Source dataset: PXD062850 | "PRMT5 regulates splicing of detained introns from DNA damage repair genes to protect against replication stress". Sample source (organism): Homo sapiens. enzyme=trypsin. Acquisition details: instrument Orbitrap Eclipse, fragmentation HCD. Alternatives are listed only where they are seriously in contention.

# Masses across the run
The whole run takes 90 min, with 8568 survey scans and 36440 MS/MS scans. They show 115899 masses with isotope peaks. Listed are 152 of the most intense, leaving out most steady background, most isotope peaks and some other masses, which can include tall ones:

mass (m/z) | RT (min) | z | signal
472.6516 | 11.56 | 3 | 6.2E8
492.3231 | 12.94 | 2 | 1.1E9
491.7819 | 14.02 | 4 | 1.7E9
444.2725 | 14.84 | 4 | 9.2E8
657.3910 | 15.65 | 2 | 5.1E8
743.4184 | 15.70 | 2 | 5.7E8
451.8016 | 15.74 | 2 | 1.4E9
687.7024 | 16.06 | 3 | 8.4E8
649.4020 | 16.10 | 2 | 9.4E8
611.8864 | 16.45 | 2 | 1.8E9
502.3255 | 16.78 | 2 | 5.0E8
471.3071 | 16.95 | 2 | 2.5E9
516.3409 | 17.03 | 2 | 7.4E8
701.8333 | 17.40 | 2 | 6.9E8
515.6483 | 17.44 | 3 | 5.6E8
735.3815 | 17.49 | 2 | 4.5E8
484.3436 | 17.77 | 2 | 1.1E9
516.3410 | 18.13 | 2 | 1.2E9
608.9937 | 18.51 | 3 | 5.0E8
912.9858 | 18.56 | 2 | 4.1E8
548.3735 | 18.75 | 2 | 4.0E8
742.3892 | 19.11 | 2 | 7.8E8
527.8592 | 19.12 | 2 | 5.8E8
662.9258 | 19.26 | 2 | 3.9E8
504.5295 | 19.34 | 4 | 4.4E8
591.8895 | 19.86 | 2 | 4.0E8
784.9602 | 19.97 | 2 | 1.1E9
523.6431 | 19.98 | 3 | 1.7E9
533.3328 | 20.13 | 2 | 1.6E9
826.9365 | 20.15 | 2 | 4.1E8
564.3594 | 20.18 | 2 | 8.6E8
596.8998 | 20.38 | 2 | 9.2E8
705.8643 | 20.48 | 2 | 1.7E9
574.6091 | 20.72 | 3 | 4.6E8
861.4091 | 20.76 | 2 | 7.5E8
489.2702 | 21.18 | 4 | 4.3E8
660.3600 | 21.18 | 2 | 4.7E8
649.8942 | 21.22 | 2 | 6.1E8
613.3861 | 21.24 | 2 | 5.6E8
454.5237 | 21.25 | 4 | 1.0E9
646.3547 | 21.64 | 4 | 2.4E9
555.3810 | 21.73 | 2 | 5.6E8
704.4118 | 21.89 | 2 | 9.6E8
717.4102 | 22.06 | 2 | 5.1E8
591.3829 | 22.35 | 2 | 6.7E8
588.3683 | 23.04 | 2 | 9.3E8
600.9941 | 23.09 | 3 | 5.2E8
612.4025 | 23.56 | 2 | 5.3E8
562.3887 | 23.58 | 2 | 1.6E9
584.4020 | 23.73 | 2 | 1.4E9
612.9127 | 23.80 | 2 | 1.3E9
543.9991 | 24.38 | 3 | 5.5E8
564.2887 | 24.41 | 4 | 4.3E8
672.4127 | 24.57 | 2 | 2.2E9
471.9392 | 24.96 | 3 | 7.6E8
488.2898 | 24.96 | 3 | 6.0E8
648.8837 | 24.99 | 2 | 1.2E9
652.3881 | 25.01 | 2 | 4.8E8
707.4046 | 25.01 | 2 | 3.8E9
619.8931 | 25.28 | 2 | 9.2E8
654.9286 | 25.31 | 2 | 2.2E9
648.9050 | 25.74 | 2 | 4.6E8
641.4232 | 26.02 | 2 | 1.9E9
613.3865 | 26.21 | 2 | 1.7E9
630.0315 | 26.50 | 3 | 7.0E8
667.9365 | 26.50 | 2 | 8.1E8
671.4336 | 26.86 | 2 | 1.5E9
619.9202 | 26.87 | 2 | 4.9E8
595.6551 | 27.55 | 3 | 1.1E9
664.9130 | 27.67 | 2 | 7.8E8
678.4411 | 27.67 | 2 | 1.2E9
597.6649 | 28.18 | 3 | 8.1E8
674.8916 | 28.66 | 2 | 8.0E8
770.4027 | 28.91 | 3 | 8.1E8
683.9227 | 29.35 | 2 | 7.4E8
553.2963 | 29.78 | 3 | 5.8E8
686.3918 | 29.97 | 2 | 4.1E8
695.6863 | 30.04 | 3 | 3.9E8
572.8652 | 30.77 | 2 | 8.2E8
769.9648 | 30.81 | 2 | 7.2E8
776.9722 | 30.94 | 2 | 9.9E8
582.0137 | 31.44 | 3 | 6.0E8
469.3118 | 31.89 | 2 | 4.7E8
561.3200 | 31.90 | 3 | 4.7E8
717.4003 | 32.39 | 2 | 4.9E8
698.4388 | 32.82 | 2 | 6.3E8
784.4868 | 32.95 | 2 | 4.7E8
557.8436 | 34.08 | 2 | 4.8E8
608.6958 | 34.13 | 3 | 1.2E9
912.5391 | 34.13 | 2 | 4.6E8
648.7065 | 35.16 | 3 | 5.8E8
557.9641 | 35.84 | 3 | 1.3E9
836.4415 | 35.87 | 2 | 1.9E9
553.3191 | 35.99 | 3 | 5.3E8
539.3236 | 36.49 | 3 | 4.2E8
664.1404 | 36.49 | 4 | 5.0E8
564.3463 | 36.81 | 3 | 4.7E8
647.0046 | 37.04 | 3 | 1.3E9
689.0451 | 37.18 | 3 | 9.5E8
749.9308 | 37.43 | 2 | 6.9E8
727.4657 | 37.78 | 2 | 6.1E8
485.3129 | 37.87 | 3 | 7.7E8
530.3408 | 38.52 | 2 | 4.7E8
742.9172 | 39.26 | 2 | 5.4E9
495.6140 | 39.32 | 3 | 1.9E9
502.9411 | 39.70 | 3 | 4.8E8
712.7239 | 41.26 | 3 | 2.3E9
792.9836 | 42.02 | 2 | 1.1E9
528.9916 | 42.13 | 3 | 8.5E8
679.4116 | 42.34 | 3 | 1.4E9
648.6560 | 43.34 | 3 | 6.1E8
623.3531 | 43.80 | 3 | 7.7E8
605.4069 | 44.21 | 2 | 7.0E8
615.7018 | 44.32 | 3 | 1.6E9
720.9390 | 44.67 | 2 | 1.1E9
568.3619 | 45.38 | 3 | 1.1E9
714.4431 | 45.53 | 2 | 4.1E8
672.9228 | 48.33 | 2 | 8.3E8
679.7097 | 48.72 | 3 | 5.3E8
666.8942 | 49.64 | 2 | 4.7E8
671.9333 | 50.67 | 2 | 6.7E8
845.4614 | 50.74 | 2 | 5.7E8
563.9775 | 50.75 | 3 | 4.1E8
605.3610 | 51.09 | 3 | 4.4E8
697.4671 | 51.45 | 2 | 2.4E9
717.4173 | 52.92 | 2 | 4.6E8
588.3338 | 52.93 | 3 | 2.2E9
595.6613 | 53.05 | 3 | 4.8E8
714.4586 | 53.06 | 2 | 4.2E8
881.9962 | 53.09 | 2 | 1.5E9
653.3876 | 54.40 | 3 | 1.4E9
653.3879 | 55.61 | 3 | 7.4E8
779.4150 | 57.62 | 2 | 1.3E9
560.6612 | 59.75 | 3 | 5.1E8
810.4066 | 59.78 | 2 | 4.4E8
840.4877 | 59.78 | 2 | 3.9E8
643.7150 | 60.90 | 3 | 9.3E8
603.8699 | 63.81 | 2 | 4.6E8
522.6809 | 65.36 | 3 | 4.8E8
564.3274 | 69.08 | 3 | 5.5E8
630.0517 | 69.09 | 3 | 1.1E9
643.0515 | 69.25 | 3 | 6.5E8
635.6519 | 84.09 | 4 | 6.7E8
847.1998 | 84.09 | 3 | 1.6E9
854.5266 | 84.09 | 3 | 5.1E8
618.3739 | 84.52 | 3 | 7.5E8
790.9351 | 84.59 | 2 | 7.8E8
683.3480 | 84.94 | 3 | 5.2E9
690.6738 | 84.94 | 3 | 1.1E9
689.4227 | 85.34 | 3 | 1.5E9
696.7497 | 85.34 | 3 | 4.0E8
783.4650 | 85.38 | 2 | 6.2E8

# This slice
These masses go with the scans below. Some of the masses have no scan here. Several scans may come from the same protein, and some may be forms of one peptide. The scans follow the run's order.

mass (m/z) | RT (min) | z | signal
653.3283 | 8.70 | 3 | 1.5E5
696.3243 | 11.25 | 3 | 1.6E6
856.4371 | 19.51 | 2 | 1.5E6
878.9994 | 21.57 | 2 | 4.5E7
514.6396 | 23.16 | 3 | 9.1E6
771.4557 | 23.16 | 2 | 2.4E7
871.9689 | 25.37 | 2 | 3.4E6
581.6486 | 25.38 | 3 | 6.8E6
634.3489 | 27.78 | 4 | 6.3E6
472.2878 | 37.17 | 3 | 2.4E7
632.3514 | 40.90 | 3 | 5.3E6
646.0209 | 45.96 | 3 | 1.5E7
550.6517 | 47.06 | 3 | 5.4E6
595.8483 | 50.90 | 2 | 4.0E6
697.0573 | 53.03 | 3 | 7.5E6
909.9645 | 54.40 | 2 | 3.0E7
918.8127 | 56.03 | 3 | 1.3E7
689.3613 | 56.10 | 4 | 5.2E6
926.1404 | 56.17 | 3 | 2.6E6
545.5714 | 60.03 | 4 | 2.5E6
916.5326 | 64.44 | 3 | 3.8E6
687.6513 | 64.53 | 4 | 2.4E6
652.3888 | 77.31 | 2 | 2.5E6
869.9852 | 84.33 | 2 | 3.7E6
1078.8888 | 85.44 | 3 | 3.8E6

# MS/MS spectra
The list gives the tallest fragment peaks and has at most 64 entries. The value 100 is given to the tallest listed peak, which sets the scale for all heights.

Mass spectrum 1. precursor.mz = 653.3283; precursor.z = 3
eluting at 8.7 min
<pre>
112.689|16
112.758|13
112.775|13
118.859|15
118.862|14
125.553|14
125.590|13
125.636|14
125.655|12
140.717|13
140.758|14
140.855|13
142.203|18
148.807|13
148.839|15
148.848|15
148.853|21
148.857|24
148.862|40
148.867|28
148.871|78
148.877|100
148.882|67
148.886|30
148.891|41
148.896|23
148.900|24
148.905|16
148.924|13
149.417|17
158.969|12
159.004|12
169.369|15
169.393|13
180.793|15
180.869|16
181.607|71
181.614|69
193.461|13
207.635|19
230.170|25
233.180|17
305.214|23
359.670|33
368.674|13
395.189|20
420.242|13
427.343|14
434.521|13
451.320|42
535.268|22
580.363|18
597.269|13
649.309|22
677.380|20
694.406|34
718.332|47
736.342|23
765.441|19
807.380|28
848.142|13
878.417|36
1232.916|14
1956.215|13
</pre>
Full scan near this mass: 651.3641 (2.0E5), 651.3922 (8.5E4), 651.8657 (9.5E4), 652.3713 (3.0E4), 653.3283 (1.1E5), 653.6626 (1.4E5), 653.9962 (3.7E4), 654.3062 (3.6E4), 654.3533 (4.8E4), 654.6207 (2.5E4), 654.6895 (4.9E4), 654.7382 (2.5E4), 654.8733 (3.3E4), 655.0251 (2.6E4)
Fragment matches:
305.214 intact tag
420.242 b1
451.320 y1
535.268 b2
580.363 y2
649.309 b3
677.380 y3-NH3
694.406 y3
718.332 b4-H2O
736.342 b4
765.441 y4
807.380 b5
878.417 b6
Best hit: (tmtpro)-DDNSAANNSANEK(tmtpro) (99%)

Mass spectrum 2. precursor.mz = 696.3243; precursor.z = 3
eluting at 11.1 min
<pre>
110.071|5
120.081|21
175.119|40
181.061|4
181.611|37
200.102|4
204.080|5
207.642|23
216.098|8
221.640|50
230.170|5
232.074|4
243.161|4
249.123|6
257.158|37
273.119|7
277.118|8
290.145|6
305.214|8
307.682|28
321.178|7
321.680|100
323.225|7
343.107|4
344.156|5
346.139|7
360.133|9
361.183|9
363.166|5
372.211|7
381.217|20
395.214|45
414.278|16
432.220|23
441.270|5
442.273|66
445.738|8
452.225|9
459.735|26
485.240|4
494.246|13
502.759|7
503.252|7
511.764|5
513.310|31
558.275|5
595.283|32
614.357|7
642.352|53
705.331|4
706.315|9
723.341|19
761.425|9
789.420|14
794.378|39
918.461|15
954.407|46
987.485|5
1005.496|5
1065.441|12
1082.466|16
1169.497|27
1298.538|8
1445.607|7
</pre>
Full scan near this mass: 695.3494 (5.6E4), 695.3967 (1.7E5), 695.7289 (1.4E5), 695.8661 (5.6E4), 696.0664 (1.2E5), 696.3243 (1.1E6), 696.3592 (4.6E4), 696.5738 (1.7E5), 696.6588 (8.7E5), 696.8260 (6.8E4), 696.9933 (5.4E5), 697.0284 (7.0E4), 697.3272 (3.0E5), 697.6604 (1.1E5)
Fragment matches:
110.071 imm. H
120.081 imm. F
175.119 y1
200.102 AQ internal
204.080 C(cam)A-CO internal
216.098 SQ internal
221.640 b1++
232.074 C(cam)A internal
249.123 EF-CO internal
257.158 b2++
273.119 y2-NH3
277.118 EF internal
290.145 y2
305.214 intact tag
321.680 b3++
344.156 y3-NH3
360.133 QC(cam)A internal
361.183 y3
363.166 AQY internal
395.214 b4++
414.278 a1
432.220 y4
442.273 b1
459.735 b5++
494.246 b6-H2O++
503.252 b6++
513.310 b2
558.275 b7-H2O++
595.283 y5
614.357 a3
642.352 b3
705.331 y6-H2O
706.315 y6-NH3
723.341 y6
761.425 a4
789.420 b4
794.378 y7
918.461 b5
954.407 y8
987.485 b6-H2O
1005.496 b6
1065.441 y9-NH3
1082.466 y9
1169.497 y10
1298.538 y11
1445.607 y12
Best hit: (tmtpro)-HAEFESQC(cam)AQYAADR (99%)

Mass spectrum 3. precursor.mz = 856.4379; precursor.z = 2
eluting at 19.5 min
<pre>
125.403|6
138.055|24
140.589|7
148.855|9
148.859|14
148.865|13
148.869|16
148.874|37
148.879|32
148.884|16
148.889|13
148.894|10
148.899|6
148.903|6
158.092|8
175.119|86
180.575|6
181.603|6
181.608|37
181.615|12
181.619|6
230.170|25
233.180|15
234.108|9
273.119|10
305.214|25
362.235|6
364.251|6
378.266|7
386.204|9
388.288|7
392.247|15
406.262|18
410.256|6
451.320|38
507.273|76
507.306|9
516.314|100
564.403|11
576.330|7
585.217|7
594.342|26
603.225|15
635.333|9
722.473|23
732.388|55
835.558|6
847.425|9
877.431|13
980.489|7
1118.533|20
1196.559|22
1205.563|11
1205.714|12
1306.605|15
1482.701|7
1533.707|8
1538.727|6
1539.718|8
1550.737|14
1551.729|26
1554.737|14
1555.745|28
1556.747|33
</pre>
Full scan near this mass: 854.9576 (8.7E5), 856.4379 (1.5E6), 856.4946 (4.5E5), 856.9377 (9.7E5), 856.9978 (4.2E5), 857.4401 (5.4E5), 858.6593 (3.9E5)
Fragment matches:
158.092 y1-NH3
175.119 y1
273.119 y2-NH3
305.214 intact tag
378.266 a1
386.204 y3-NH3
406.262 b1
507.306 b2
516.314 y4
576.330 b3-H2O
594.342 b3
603.225 PSSDTD internal
732.388 y6
980.489 b7
1118.533 y10
1196.559 b9
1205.563 y11
1306.605 y12
Best hit: (tmtpro)-TTSPSSDTDLLDR (99%)

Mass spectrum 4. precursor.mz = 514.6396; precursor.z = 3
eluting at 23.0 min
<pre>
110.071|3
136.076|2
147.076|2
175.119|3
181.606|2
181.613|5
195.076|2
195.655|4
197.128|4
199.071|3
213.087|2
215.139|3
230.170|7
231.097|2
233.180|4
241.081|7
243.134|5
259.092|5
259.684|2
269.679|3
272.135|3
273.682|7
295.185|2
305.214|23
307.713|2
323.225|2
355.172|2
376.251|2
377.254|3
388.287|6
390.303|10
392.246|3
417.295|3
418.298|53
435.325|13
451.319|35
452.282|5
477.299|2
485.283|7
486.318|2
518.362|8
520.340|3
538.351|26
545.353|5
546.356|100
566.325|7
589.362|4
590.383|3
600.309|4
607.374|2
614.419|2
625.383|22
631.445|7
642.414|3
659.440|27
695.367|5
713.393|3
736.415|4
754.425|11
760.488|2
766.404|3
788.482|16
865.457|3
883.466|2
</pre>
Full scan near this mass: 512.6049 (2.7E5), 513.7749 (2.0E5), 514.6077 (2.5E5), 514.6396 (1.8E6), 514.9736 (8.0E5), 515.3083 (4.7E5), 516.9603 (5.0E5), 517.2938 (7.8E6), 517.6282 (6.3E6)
Fragment matches:
215.139 IE-CO internal
231.097 EE-CO internal
241.081 EE-H2O internal
243.134 IE internal
259.092 EE internal
269.679 y2++
305.214 intact tag
390.303 a1
418.298 b1
451.319 y1
518.362 a2
520.340 y2-H2O
538.351 y2
546.356 b2
607.374 y3-H2O
625.383 y3
631.445 a3
642.414 b3-NH3
659.440 b3
736.415 y4-H2O
754.425 y4
760.488 a4
788.482 b4
865.457 y5-H2O
883.466 y5
Best hit: (tmtpro)-LQIEESSK(tmtpro) (99%)

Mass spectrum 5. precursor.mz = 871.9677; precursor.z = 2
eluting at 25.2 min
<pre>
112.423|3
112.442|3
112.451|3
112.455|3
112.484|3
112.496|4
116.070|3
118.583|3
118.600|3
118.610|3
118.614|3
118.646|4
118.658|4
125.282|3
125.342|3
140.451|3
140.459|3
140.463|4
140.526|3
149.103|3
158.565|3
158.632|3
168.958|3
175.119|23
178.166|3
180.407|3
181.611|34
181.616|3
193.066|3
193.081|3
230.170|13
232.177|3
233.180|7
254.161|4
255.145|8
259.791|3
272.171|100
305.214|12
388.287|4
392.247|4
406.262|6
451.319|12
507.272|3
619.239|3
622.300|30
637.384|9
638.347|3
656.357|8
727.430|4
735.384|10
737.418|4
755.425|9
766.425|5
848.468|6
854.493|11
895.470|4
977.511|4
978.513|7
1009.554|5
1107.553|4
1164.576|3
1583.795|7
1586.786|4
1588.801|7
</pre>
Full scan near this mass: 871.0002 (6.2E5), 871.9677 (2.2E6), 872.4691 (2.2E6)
Fragment matches:
305.214 intact tag
392.247 b1
451.319 y1
507.272 b2
622.300 b3
637.384 y3
735.384 b4
766.425 y4
848.468 b5
895.470 y5
977.511 b6
Best hit: (tmtpro)-SDDILEEGEK(tmtpro) (99%)

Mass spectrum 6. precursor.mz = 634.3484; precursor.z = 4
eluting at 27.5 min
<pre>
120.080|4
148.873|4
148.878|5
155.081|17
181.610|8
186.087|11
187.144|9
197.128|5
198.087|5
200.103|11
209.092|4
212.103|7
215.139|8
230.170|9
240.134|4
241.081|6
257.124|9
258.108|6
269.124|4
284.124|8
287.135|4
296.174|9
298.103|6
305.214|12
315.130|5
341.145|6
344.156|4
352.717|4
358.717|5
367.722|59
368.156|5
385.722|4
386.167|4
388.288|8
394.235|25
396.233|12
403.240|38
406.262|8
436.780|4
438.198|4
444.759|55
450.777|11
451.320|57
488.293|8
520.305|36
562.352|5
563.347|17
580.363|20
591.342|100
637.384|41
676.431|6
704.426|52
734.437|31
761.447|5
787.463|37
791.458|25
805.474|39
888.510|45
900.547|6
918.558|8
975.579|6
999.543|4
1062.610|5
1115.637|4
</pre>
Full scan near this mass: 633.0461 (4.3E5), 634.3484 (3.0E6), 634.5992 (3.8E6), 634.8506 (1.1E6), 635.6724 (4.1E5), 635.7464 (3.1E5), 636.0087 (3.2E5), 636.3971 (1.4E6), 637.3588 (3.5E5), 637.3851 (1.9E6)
Fragment matches:
155.081 PG internal
186.087 NA internal
187.144 IT-CO internal
197.128 IT-H2O internal
200.103 AQ internal
212.103 GPG internal
215.139 IT internal
257.124 QAG internal
258.108 QE internal
269.124 SAQ-H2O internal
284.124 EPG internal
287.135 SAQ internal
305.214 intact tag
315.130 GQE internal
341.145 GPGE internal
344.156 GSAQ internal
358.717 y4-H2O++
367.722 y4++
386.167 AGQE internal
396.233 y5++
406.262 b1
438.198 PGPGE internal
444.759 y6++
451.320 y1
520.305 b2
562.352 y2-H2O
563.347 a3
580.363 y2
591.342 b3
637.384 y3
676.431 a4
704.426 b4
734.437 y4
787.463 b5-H2O
791.458 y5
805.474 b5
888.510 y6
900.547 b6-H2O
918.558 b6
975.579 b7
999.543 y7-H2O
1062.610 b8
1115.637 b9-H2O
Best hit: (tmtpro)-TNAITLGSAQAGQEPGPGEK(tmtpro) (99%)

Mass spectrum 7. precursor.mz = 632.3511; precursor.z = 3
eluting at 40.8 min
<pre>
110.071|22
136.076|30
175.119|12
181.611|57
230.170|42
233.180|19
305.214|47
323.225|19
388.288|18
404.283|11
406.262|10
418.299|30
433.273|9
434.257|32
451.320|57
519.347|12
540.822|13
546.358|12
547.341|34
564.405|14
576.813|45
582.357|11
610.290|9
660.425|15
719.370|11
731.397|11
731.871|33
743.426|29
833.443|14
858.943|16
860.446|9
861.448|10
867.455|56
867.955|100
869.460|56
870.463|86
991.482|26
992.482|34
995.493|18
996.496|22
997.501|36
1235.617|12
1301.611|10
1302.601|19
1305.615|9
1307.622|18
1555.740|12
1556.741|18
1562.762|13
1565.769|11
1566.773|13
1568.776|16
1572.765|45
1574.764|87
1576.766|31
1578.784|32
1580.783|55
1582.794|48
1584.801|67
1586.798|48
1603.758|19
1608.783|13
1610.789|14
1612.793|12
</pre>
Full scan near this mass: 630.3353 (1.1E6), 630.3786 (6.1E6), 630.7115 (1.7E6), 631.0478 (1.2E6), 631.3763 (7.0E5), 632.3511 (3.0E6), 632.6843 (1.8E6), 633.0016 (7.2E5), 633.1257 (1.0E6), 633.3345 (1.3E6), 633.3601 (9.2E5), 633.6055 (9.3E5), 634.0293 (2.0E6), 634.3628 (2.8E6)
Fragment matches:
136.076 imm. Y
305.214 intact tag
406.262 a1
434.257 b1
451.320 y1
519.347 a2
547.341 b2
660.425 b3
731.397 y10++
743.426 y3
1235.617 y8
Best hit: (tmtpro)-ELLGQGIDYEK(tmtpro), carrying a sodium ion in place of a proton (+21.982 Da) at an undetermined site (40%)

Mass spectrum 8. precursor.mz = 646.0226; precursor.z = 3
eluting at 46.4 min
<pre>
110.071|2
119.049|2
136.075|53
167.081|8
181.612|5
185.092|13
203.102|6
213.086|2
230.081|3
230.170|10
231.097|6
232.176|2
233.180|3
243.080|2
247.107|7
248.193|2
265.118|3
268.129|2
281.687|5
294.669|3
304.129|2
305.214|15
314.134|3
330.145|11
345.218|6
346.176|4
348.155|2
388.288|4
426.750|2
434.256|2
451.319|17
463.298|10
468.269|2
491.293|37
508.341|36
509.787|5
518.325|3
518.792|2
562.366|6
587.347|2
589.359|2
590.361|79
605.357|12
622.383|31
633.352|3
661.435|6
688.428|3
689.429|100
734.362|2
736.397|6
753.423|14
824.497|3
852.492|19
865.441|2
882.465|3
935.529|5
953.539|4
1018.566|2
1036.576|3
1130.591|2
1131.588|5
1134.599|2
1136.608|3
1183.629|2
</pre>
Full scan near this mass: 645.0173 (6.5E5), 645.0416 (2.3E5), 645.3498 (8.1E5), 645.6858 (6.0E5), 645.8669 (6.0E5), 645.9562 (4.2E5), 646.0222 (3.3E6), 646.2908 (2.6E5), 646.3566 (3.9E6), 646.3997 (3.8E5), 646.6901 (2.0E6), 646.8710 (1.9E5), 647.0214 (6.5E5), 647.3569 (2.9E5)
Fragment matches:
136.075 imm. Y
185.092 TT-H2O internal
203.102 TT internal
213.086 TE-H2O internal
231.097 TE internal
247.107 YT-H2O internal
265.118 YT internal
305.214 intact tag
451.319 y1
463.298 a1
491.293 b1
508.341 y2
562.366 a2
590.361 b2
605.357 y3-NH3
622.383 y3
661.435 a3
689.429 b3
736.397 y4-NH3
753.423 y4
824.497 a4
852.492 b4
865.441 y5-NH3
882.465 y5
935.529 b5-H2O
953.539 b5
1036.576 b6-H2O
1183.629 b7
Best hit: (tmtpro)-WVVYTTEMNGK(tmtpro) (99%)

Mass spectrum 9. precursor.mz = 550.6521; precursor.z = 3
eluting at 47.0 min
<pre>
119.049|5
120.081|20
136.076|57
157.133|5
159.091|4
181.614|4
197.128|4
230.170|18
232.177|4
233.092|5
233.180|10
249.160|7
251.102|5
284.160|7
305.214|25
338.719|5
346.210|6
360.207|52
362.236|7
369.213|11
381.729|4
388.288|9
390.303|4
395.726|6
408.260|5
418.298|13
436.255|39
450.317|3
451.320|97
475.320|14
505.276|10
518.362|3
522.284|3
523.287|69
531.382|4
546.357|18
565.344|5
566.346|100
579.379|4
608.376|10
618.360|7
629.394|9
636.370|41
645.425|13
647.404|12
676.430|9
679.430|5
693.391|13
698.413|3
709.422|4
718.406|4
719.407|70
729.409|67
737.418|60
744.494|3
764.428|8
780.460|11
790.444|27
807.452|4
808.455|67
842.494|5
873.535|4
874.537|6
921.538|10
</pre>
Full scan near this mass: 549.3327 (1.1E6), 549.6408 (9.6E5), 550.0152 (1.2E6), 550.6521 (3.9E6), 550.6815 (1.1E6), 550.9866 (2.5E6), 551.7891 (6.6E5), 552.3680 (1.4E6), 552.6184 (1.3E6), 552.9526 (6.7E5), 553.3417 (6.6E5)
Fragment matches:
136.076 imm. Y
305.214 intact tag
408.260 a1
436.255 b1
451.320 y1
505.276 b2-H2O
523.287 b2
566.346 y2
608.376 a3
618.360 b3-H2O
636.370 b3
709.422 a4
719.407 b4-H2O
729.409 y3
737.418 b4
780.460 a5
790.444 b5-H2O
808.455 b5
842.494 y4
921.538 b6
Best hit: (tmtpro)-MSLTAIYDK(tmtpro) (99%)

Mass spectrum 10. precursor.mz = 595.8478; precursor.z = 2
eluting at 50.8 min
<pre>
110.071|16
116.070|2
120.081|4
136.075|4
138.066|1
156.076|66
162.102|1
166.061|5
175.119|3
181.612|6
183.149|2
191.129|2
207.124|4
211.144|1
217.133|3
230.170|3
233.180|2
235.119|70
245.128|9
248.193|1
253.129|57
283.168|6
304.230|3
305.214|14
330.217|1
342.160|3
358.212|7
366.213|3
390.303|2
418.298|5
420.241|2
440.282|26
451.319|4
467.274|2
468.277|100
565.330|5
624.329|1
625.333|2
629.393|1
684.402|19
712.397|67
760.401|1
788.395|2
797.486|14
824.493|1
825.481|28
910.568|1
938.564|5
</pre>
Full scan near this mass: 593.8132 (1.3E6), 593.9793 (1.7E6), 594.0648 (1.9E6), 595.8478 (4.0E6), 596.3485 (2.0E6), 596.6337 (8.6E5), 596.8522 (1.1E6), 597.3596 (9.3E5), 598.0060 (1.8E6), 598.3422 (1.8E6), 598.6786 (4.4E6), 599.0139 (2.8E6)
Fragment matches:
110.071 imm. H
120.081 imm. F
136.075 imm. Y
138.066 y1-H2O
156.076 y1
183.149 LP-CO internal
211.144 LP internal
217.133 PF-CO internal
235.119 y2-H2O
245.128 PF internal
253.129 y2
305.214 intact tag
358.212 PFI internal
366.213 y3
440.282 a1
468.277 b1
565.330 b2
684.402 a3
712.397 b3
797.486 a4
825.481 b4
910.568 a5
938.564 b5
Best hit: (tmtpro)-YPFILPH (98%)

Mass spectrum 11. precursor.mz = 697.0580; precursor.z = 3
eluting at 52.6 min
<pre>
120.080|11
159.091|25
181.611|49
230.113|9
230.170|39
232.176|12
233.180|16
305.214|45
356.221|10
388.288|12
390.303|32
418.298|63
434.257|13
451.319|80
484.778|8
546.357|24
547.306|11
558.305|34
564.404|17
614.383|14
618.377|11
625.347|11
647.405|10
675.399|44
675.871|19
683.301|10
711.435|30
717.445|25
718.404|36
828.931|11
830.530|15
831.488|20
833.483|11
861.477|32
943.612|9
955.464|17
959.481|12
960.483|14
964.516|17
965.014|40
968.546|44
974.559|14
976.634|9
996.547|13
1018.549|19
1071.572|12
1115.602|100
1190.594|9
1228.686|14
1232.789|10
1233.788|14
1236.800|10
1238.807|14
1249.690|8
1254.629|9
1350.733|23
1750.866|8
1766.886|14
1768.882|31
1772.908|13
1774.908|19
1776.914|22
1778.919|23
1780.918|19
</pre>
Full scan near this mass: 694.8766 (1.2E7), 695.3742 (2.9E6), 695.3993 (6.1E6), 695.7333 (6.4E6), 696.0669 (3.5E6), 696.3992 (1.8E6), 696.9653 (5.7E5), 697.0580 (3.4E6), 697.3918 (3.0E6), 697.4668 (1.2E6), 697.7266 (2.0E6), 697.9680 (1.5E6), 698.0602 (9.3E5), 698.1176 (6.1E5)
Fragment matches: none
Best hit: unassigned

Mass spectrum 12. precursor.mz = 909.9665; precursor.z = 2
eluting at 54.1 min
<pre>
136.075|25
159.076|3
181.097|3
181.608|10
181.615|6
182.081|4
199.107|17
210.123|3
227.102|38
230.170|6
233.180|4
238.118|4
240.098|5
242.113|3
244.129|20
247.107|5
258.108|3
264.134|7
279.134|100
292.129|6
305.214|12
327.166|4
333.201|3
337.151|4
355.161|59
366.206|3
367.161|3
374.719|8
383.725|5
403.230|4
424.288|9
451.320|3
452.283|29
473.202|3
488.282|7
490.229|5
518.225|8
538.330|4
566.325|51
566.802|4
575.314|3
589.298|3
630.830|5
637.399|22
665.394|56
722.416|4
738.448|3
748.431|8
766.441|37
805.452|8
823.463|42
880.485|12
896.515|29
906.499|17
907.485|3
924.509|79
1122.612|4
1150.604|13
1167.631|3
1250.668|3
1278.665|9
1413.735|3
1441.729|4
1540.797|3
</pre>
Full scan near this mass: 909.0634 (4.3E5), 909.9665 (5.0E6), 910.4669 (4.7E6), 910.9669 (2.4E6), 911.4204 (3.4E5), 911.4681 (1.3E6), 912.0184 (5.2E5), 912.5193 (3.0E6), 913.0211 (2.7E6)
Fragment matches:
136.075 imm. Y
159.076 TG internal
181.097 TP-H2O internal
182.081 y1
199.107 TP internal
227.102 PE internal
240.098 EQ-H2O internal
258.108 EQ internal
264.134 QY-CO internal
279.134 y2
292.129 QY internal
305.214 intact tag
337.151 PEQ-H2O internal
355.161 PEQ internal
424.288 a1
452.283 b1
518.225 PEQY internal
538.330 a2
566.325 b2
637.399 a3
665.394 b3
738.448 a4
748.431 b4-H2O
766.441 b4
805.452 b5-H2O
823.463 b5
896.515 a6
906.499 b6-H2O
907.485 b6-NH3
924.509 b6
1122.612 a8
1150.604 b8
1250.668 a9
1278.665 b9
1413.735 a10
1441.729 b10
1540.797 b11
Best hit: (tmtpro)-FNVTGTPEQYVPY (99%)

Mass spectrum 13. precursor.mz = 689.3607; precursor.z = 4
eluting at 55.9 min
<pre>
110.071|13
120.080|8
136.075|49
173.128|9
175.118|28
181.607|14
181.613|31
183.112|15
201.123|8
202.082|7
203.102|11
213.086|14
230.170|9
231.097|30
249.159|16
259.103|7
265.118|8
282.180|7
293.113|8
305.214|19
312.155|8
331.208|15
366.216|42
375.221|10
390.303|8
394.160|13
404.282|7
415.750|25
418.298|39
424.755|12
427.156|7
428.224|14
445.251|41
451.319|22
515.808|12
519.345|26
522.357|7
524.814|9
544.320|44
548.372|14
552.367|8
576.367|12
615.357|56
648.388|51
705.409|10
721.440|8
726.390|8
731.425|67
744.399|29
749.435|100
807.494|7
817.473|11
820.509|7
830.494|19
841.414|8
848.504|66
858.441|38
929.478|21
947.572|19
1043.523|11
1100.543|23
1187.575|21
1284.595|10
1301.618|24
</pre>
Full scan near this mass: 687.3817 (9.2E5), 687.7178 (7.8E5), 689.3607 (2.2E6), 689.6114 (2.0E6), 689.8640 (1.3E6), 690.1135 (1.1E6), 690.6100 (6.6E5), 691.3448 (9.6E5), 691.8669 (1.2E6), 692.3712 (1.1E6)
Fragment matches:
136.075 imm. Y
173.128 TV-CO internal
175.118 y1
183.112 TV-H2O internal
201.123 TV internal
202.082 NS internal
203.102 TE-CO internal
213.086 TE-H2O internal
231.097 TE internal
259.103 NSG internal
265.118 EY-CO internal
293.113 EY internal
305.214 intact tag
331.208 y3
390.303 a1
394.160 TEY internal
418.298 b1
428.224 y4-NH3
445.251 y4
519.345 b2
544.320 y5
615.357 y6
648.388 b3
721.440 a4
726.390 y7-H2O
731.425 b4-H2O
744.399 y7
749.435 b4
820.509 a5
830.494 b5-H2O
841.414 y8-NH3
848.504 b5
858.441 y8
929.478 y9
947.572 b6
1043.523 y10
1100.543 y11
1187.575 y12
1284.595 y13-NH3
1301.618 y13
Best hit: (tmtpro)-LTETVVTEYLNSGNANEAVNGVR (99%)

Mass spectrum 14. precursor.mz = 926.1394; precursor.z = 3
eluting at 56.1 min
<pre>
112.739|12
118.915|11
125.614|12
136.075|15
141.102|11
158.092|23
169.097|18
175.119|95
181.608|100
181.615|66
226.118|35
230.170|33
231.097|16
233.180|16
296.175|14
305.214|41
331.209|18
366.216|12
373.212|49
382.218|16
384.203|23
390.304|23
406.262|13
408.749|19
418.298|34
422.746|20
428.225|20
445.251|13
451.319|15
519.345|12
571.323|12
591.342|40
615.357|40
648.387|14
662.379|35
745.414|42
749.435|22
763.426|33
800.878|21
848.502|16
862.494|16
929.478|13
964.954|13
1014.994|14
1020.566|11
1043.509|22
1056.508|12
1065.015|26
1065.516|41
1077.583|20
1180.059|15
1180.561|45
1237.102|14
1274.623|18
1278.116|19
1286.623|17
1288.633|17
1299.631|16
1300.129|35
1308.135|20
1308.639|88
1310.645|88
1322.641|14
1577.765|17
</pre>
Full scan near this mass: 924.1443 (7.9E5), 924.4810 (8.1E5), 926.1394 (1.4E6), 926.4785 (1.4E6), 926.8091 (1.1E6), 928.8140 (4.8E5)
Against scan 13, the neutral mass is about 21.98 Da heavier. Shared peaks include scan 13's b3, b4, b5, y1, y3, y4, y6 and y9.
Fragment matches:
136.075 imm. Y
158.092 y1-NH3
175.119 y1
305.214 intact tag
331.209 y3
390.304 a1
418.298 b1
428.225 y4-NH3
445.251 y4
519.345 b2
615.357 y6
648.387 b3
749.435 b4
848.502 b5
929.478 y9
964.954 y18++
1056.508 y20-NH3++
1065.015 y20++
1065.516 y20++ isotope
1180.059 y22++
1577.765 y15
Best hit: (tmtpro)-LTETVVTEYLNSGNANEAVNGVR plus a sodium ion in place of a proton (+21.982 Da), site not determined (90%)

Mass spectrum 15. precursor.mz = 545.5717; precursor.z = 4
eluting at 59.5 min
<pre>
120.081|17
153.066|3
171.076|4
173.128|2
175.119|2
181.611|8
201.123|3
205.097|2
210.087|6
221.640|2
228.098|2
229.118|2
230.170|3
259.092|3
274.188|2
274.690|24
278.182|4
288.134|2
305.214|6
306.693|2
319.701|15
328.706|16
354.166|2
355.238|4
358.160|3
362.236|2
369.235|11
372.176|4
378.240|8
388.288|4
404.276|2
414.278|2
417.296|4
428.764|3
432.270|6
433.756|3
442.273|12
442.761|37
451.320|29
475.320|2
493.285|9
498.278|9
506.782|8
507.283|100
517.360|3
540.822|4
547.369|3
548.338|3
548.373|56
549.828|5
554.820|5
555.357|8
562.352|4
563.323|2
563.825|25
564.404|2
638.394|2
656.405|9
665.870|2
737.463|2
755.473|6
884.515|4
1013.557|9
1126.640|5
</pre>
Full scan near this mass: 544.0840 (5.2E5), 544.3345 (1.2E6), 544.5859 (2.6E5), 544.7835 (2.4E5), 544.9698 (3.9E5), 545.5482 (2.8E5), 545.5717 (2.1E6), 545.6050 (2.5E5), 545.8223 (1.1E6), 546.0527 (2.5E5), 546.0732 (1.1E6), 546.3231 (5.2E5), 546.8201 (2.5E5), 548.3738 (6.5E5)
Fragment matches:
120.081 imm. F
173.128 TV-CO internal
201.123 TV internal
205.097 FG internal
221.640 b1++
229.118 VE internal
259.092 EE internal
274.690 y2++
278.182 b2++
305.214 intact tag
319.701 b3-H2O++
328.706 b3++
354.166 EEL-H2O internal
358.160 VEE internal
369.235 b4-H2O++
372.176 EEL internal
378.240 b4++
414.278 a1
433.756 b5-H2O++
442.273 b1
442.761 b5++
451.320 y1
498.278 b6-H2O++
507.283 b6++
548.373 y2
554.820 b7-H2O++
555.357 b2
563.825 b7++
638.394 b3-H2O
656.405 b3
665.870 b9++
737.463 b4-H2O
755.473 b4
884.515 b5
1013.557 b6
1126.640 b7
Best hit: (tmtpro)-HLTVEELFGTSLPK(tmtpro) (99%)

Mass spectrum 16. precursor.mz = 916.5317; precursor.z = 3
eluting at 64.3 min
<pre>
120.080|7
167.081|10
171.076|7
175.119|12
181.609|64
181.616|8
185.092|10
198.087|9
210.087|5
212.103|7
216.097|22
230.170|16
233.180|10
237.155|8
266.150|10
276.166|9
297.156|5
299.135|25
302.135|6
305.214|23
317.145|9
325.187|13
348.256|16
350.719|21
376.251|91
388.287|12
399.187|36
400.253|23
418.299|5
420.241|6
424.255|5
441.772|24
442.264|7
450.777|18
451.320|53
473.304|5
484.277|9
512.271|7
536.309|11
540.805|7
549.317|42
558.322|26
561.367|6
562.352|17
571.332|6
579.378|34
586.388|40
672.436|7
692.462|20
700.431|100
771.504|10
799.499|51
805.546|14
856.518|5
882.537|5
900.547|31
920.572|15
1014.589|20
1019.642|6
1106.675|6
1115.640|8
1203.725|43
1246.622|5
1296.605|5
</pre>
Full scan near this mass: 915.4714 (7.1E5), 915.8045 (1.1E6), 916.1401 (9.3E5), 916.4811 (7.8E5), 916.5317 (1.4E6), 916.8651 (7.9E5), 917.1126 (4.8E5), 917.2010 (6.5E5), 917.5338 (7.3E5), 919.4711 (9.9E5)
Fragment matches:
167.081 PS-H2O internal
185.092 PS internal
198.087 TN-H2O internal
216.097 TN internal
299.135 TNT-H2O internal
302.135 SVD internal
305.214 intact tag
317.145 TNT internal
325.187 PLN internal
348.256 a1
376.251 b1
399.187 PSVD internal
424.255 PLNV internal
451.320 y1
473.304 b2
512.271 PSVDL internal
561.367 y2-H2O
562.352 y2-NH3
579.378 y2
586.388 b3
672.436 a4
692.462 y3
700.431 b4
771.504 a5
799.499 b5
805.546 y4
882.537 b6-H2O
900.547 b6
920.572 y5
1014.589 b7
1019.642 y6
1106.675 y7
1115.640 b8
1203.725 y8
Best hit: (tmtpro)-APLNVTNTAGTSLPSVDLLQK(tmtpro) (99%)

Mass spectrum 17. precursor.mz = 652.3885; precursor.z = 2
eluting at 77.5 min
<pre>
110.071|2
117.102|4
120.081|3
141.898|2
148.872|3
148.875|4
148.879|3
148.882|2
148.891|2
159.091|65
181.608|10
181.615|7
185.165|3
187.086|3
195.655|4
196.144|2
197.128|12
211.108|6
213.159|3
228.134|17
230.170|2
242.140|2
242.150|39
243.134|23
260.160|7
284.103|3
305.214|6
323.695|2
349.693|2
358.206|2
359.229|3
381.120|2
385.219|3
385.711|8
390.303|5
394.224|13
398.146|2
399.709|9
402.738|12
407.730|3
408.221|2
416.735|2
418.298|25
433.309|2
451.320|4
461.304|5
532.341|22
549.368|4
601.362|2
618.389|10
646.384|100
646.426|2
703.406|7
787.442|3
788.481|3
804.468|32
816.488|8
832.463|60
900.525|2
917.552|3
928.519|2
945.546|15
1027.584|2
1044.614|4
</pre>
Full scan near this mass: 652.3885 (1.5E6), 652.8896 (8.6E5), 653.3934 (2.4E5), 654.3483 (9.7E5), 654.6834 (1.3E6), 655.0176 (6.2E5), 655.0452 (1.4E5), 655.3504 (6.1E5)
Fragment matches:
159.091 imm. W
185.165 IV-CO internal
213.159 IV internal
228.134 VQ internal
242.150 y2-H2O
243.134 y2-NH3
260.160 y2
305.214 intact tag
359.229 y3
390.303 a1
418.298 b1
532.341 b2
618.389 a3
646.384 b3
804.468 a4
832.463 b4
917.552 a5
928.519 b5-NH3
945.546 b5
1027.584 b6-NH3
1044.614 b6
Best hit: (tmtpro)-INNWIVQL (99%)

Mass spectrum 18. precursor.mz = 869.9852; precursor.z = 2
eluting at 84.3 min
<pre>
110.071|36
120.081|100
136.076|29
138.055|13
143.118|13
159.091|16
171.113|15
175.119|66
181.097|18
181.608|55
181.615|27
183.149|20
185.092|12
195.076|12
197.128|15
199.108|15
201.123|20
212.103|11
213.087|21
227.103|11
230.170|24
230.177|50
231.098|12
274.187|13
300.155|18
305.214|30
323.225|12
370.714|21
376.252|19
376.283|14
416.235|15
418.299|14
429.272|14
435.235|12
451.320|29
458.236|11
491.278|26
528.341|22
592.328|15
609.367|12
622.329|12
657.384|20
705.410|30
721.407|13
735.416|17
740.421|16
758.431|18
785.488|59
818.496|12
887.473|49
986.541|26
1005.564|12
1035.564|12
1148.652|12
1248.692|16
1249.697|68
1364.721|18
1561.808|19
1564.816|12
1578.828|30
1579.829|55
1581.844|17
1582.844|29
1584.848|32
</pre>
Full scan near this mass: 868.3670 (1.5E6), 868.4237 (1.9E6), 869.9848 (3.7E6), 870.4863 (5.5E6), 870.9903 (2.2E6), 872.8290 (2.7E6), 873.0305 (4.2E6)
Fragment matches:
120.081 imm. F
175.119 y1
274.187 y2
300.155 IGE internal
305.214 intact tag
376.252 b1
458.236 y4-NH3
491.278 b2
592.328 b3
622.329 y5
705.410 b4
735.416 y6
818.496 b5
986.541 b7-H2O
1248.692 y11
Best hit: (tmtpro)-ADTLIGEIFNSVR (99%)

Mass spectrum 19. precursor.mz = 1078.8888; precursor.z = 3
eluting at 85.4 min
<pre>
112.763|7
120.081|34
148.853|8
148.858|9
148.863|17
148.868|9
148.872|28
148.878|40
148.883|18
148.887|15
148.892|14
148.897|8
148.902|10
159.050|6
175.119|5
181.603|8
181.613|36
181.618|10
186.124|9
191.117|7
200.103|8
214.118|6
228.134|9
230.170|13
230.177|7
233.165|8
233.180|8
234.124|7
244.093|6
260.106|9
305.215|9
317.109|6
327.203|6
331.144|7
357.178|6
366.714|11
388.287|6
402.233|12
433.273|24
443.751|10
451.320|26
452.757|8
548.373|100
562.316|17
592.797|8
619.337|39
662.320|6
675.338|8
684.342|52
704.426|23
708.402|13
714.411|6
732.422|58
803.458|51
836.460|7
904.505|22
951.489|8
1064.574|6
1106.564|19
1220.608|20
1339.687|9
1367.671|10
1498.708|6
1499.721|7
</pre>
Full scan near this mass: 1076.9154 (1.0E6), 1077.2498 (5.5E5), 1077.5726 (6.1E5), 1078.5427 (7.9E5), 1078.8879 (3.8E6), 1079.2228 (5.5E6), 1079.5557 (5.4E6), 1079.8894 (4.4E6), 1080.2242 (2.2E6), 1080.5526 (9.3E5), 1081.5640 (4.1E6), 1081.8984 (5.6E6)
Fragment matches:
120.081 imm. F
186.124 NV-CO internal
200.103 QA internal
214.118 NV internal
228.134 LN internal
244.093 DQ internal
260.106 MQ internal
305.215 intact tag
317.109 SDN internal
327.203 LNV internal
331.144 MQA internal
357.178 LDQ internal
433.273 b1
451.320 y1
548.373 y2
562.316 b2
619.337 b3
704.426 a4
708.402 y3
714.411 b4-H2O
732.422 b4
803.458 b5
836.460 y4
904.505 b6
951.489 y5
1064.574 y6
1106.564 b8
1220.608 b9
1339.687 a10
1367.671 b10
1498.708 b11
1499.721 b11 isotope
Best hit: (tmtpro)-QEGIATSDNFMQAFLNVLDQC(cam)PK(tmtpro) (99%)

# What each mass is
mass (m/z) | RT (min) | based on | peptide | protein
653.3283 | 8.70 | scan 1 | (tmtpro)-DDNSAANNSANEK(tmtpro) | EIF4G2
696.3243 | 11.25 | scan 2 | (tmtpro)-HAEFESQC(cam)AQYAADR | NBEA
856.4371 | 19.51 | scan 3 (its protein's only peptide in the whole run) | (tmtpro)-TTSPSSDTDLLDR | PHF12 (rests on one peptide)
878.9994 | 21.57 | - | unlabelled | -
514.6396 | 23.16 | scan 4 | (tmtpro)-LQIEESSK(tmtpro) | GTF2F2
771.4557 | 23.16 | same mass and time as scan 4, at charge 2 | (tmtpro)-LQIEESSK(tmtpro) | GTF2F2
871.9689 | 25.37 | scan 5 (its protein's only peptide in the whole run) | (tmtpro)-SDDILEEGEK(tmtpro) | TRMT1L (rests on one peptide)
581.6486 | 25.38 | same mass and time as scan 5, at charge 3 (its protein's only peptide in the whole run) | (tmtpro)-SDDILEEGEK(tmtpro) | TRMT1L (rests on one peptide)
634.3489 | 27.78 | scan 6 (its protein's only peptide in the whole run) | (tmtpro)-TNAITLGSAQAGQEPGPGEK(tmtpro) | RAB25 (rests on one peptide)
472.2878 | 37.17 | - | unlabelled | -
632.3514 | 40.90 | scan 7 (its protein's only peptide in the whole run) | (tmtpro)-ELLGQGIDYEK(tmtpro) with a sodium ion in place of a proton (+21.982 Da) (unlocalised) (only a guess) | COMMD4, if the peptide is right (rests on one peptide)
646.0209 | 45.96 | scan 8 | (tmtpro)-WVVYTTEMNGK(tmtpro) | NDUFA12
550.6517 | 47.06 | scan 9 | (tmtpro)-MSLTAIYDK(tmtpro) | CRYBG3
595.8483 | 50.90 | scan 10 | (tmtpro)-YPFILPH | MCTS1 (or a close relative)
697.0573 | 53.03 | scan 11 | unlabelled | -
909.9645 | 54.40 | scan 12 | (tmtpro)-FNVTGTPEQYVPY | NDUFA12
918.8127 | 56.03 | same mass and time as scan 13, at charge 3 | (tmtpro)-LTETVVTEYLNSGNANEAVNGVR | EIF4G2
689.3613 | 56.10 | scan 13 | (tmtpro)-LTETVVTEYLNSGNANEAVNGVR | EIF4G2
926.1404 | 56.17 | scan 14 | (tmtpro)-LTETVVTEYLNSGNANEAVNGVR + a sodium ion in place of a proton (+21.982 Da) (site open) | EIF4G2
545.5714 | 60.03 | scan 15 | (tmtpro)-HLTVEELFGTSLPK(tmtpro) | DCP1A
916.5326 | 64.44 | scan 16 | (tmtpro)-APLNVTNTAGTSLPSVDLLQK(tmtpro) | DCP1A
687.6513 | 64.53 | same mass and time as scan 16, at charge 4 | (tmtpro)-APLNVTNTAGTSLPSVDLLQK(tmtpro) | DCP1A
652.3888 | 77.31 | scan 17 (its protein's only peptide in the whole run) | (tmtpro)-INNWIVQL | USF2 (or a close relative) (rests on one peptide)
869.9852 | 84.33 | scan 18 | (tmtpro)-ADTLIGEIFNSVR | CRYBG3
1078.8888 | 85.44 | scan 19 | (tmtpro)-QEGIATSDNFMQAFLNVLDQC(cam)PK(tmtpro) | EIF4G2

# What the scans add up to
- Scans 1, 13, 14 and 19: 3 peptides of Eukaryotic translation initiation factor 4 gamma 2 (EIF4G2, P78344). These scans cover residues 59-71, 547-569 and 609-631 of its 907 residues.
- Scans 8 and 12: 2 peptides of NADH dehydrogenase [ubiquinone] 1 alpha subcomplex subunit 12 (NDUFA12, Q9UI09). These scans cover residues 61-71 and 115-127 of its 145 residues.
- Scans 9 and 18: 2 peptides of Very large A-kinase anchor protein (CRYBG3, Q68DQ2). These scans cover residues 1200-1212 and 1965-1973 of its 2970 residues.
- Scans 15 and 16: 2 peptides of mRNA-decapping enzyme 1A (DCP1A, Q9NPI6). These scans cover residues 216-229 and 377-397 of its 582 residues.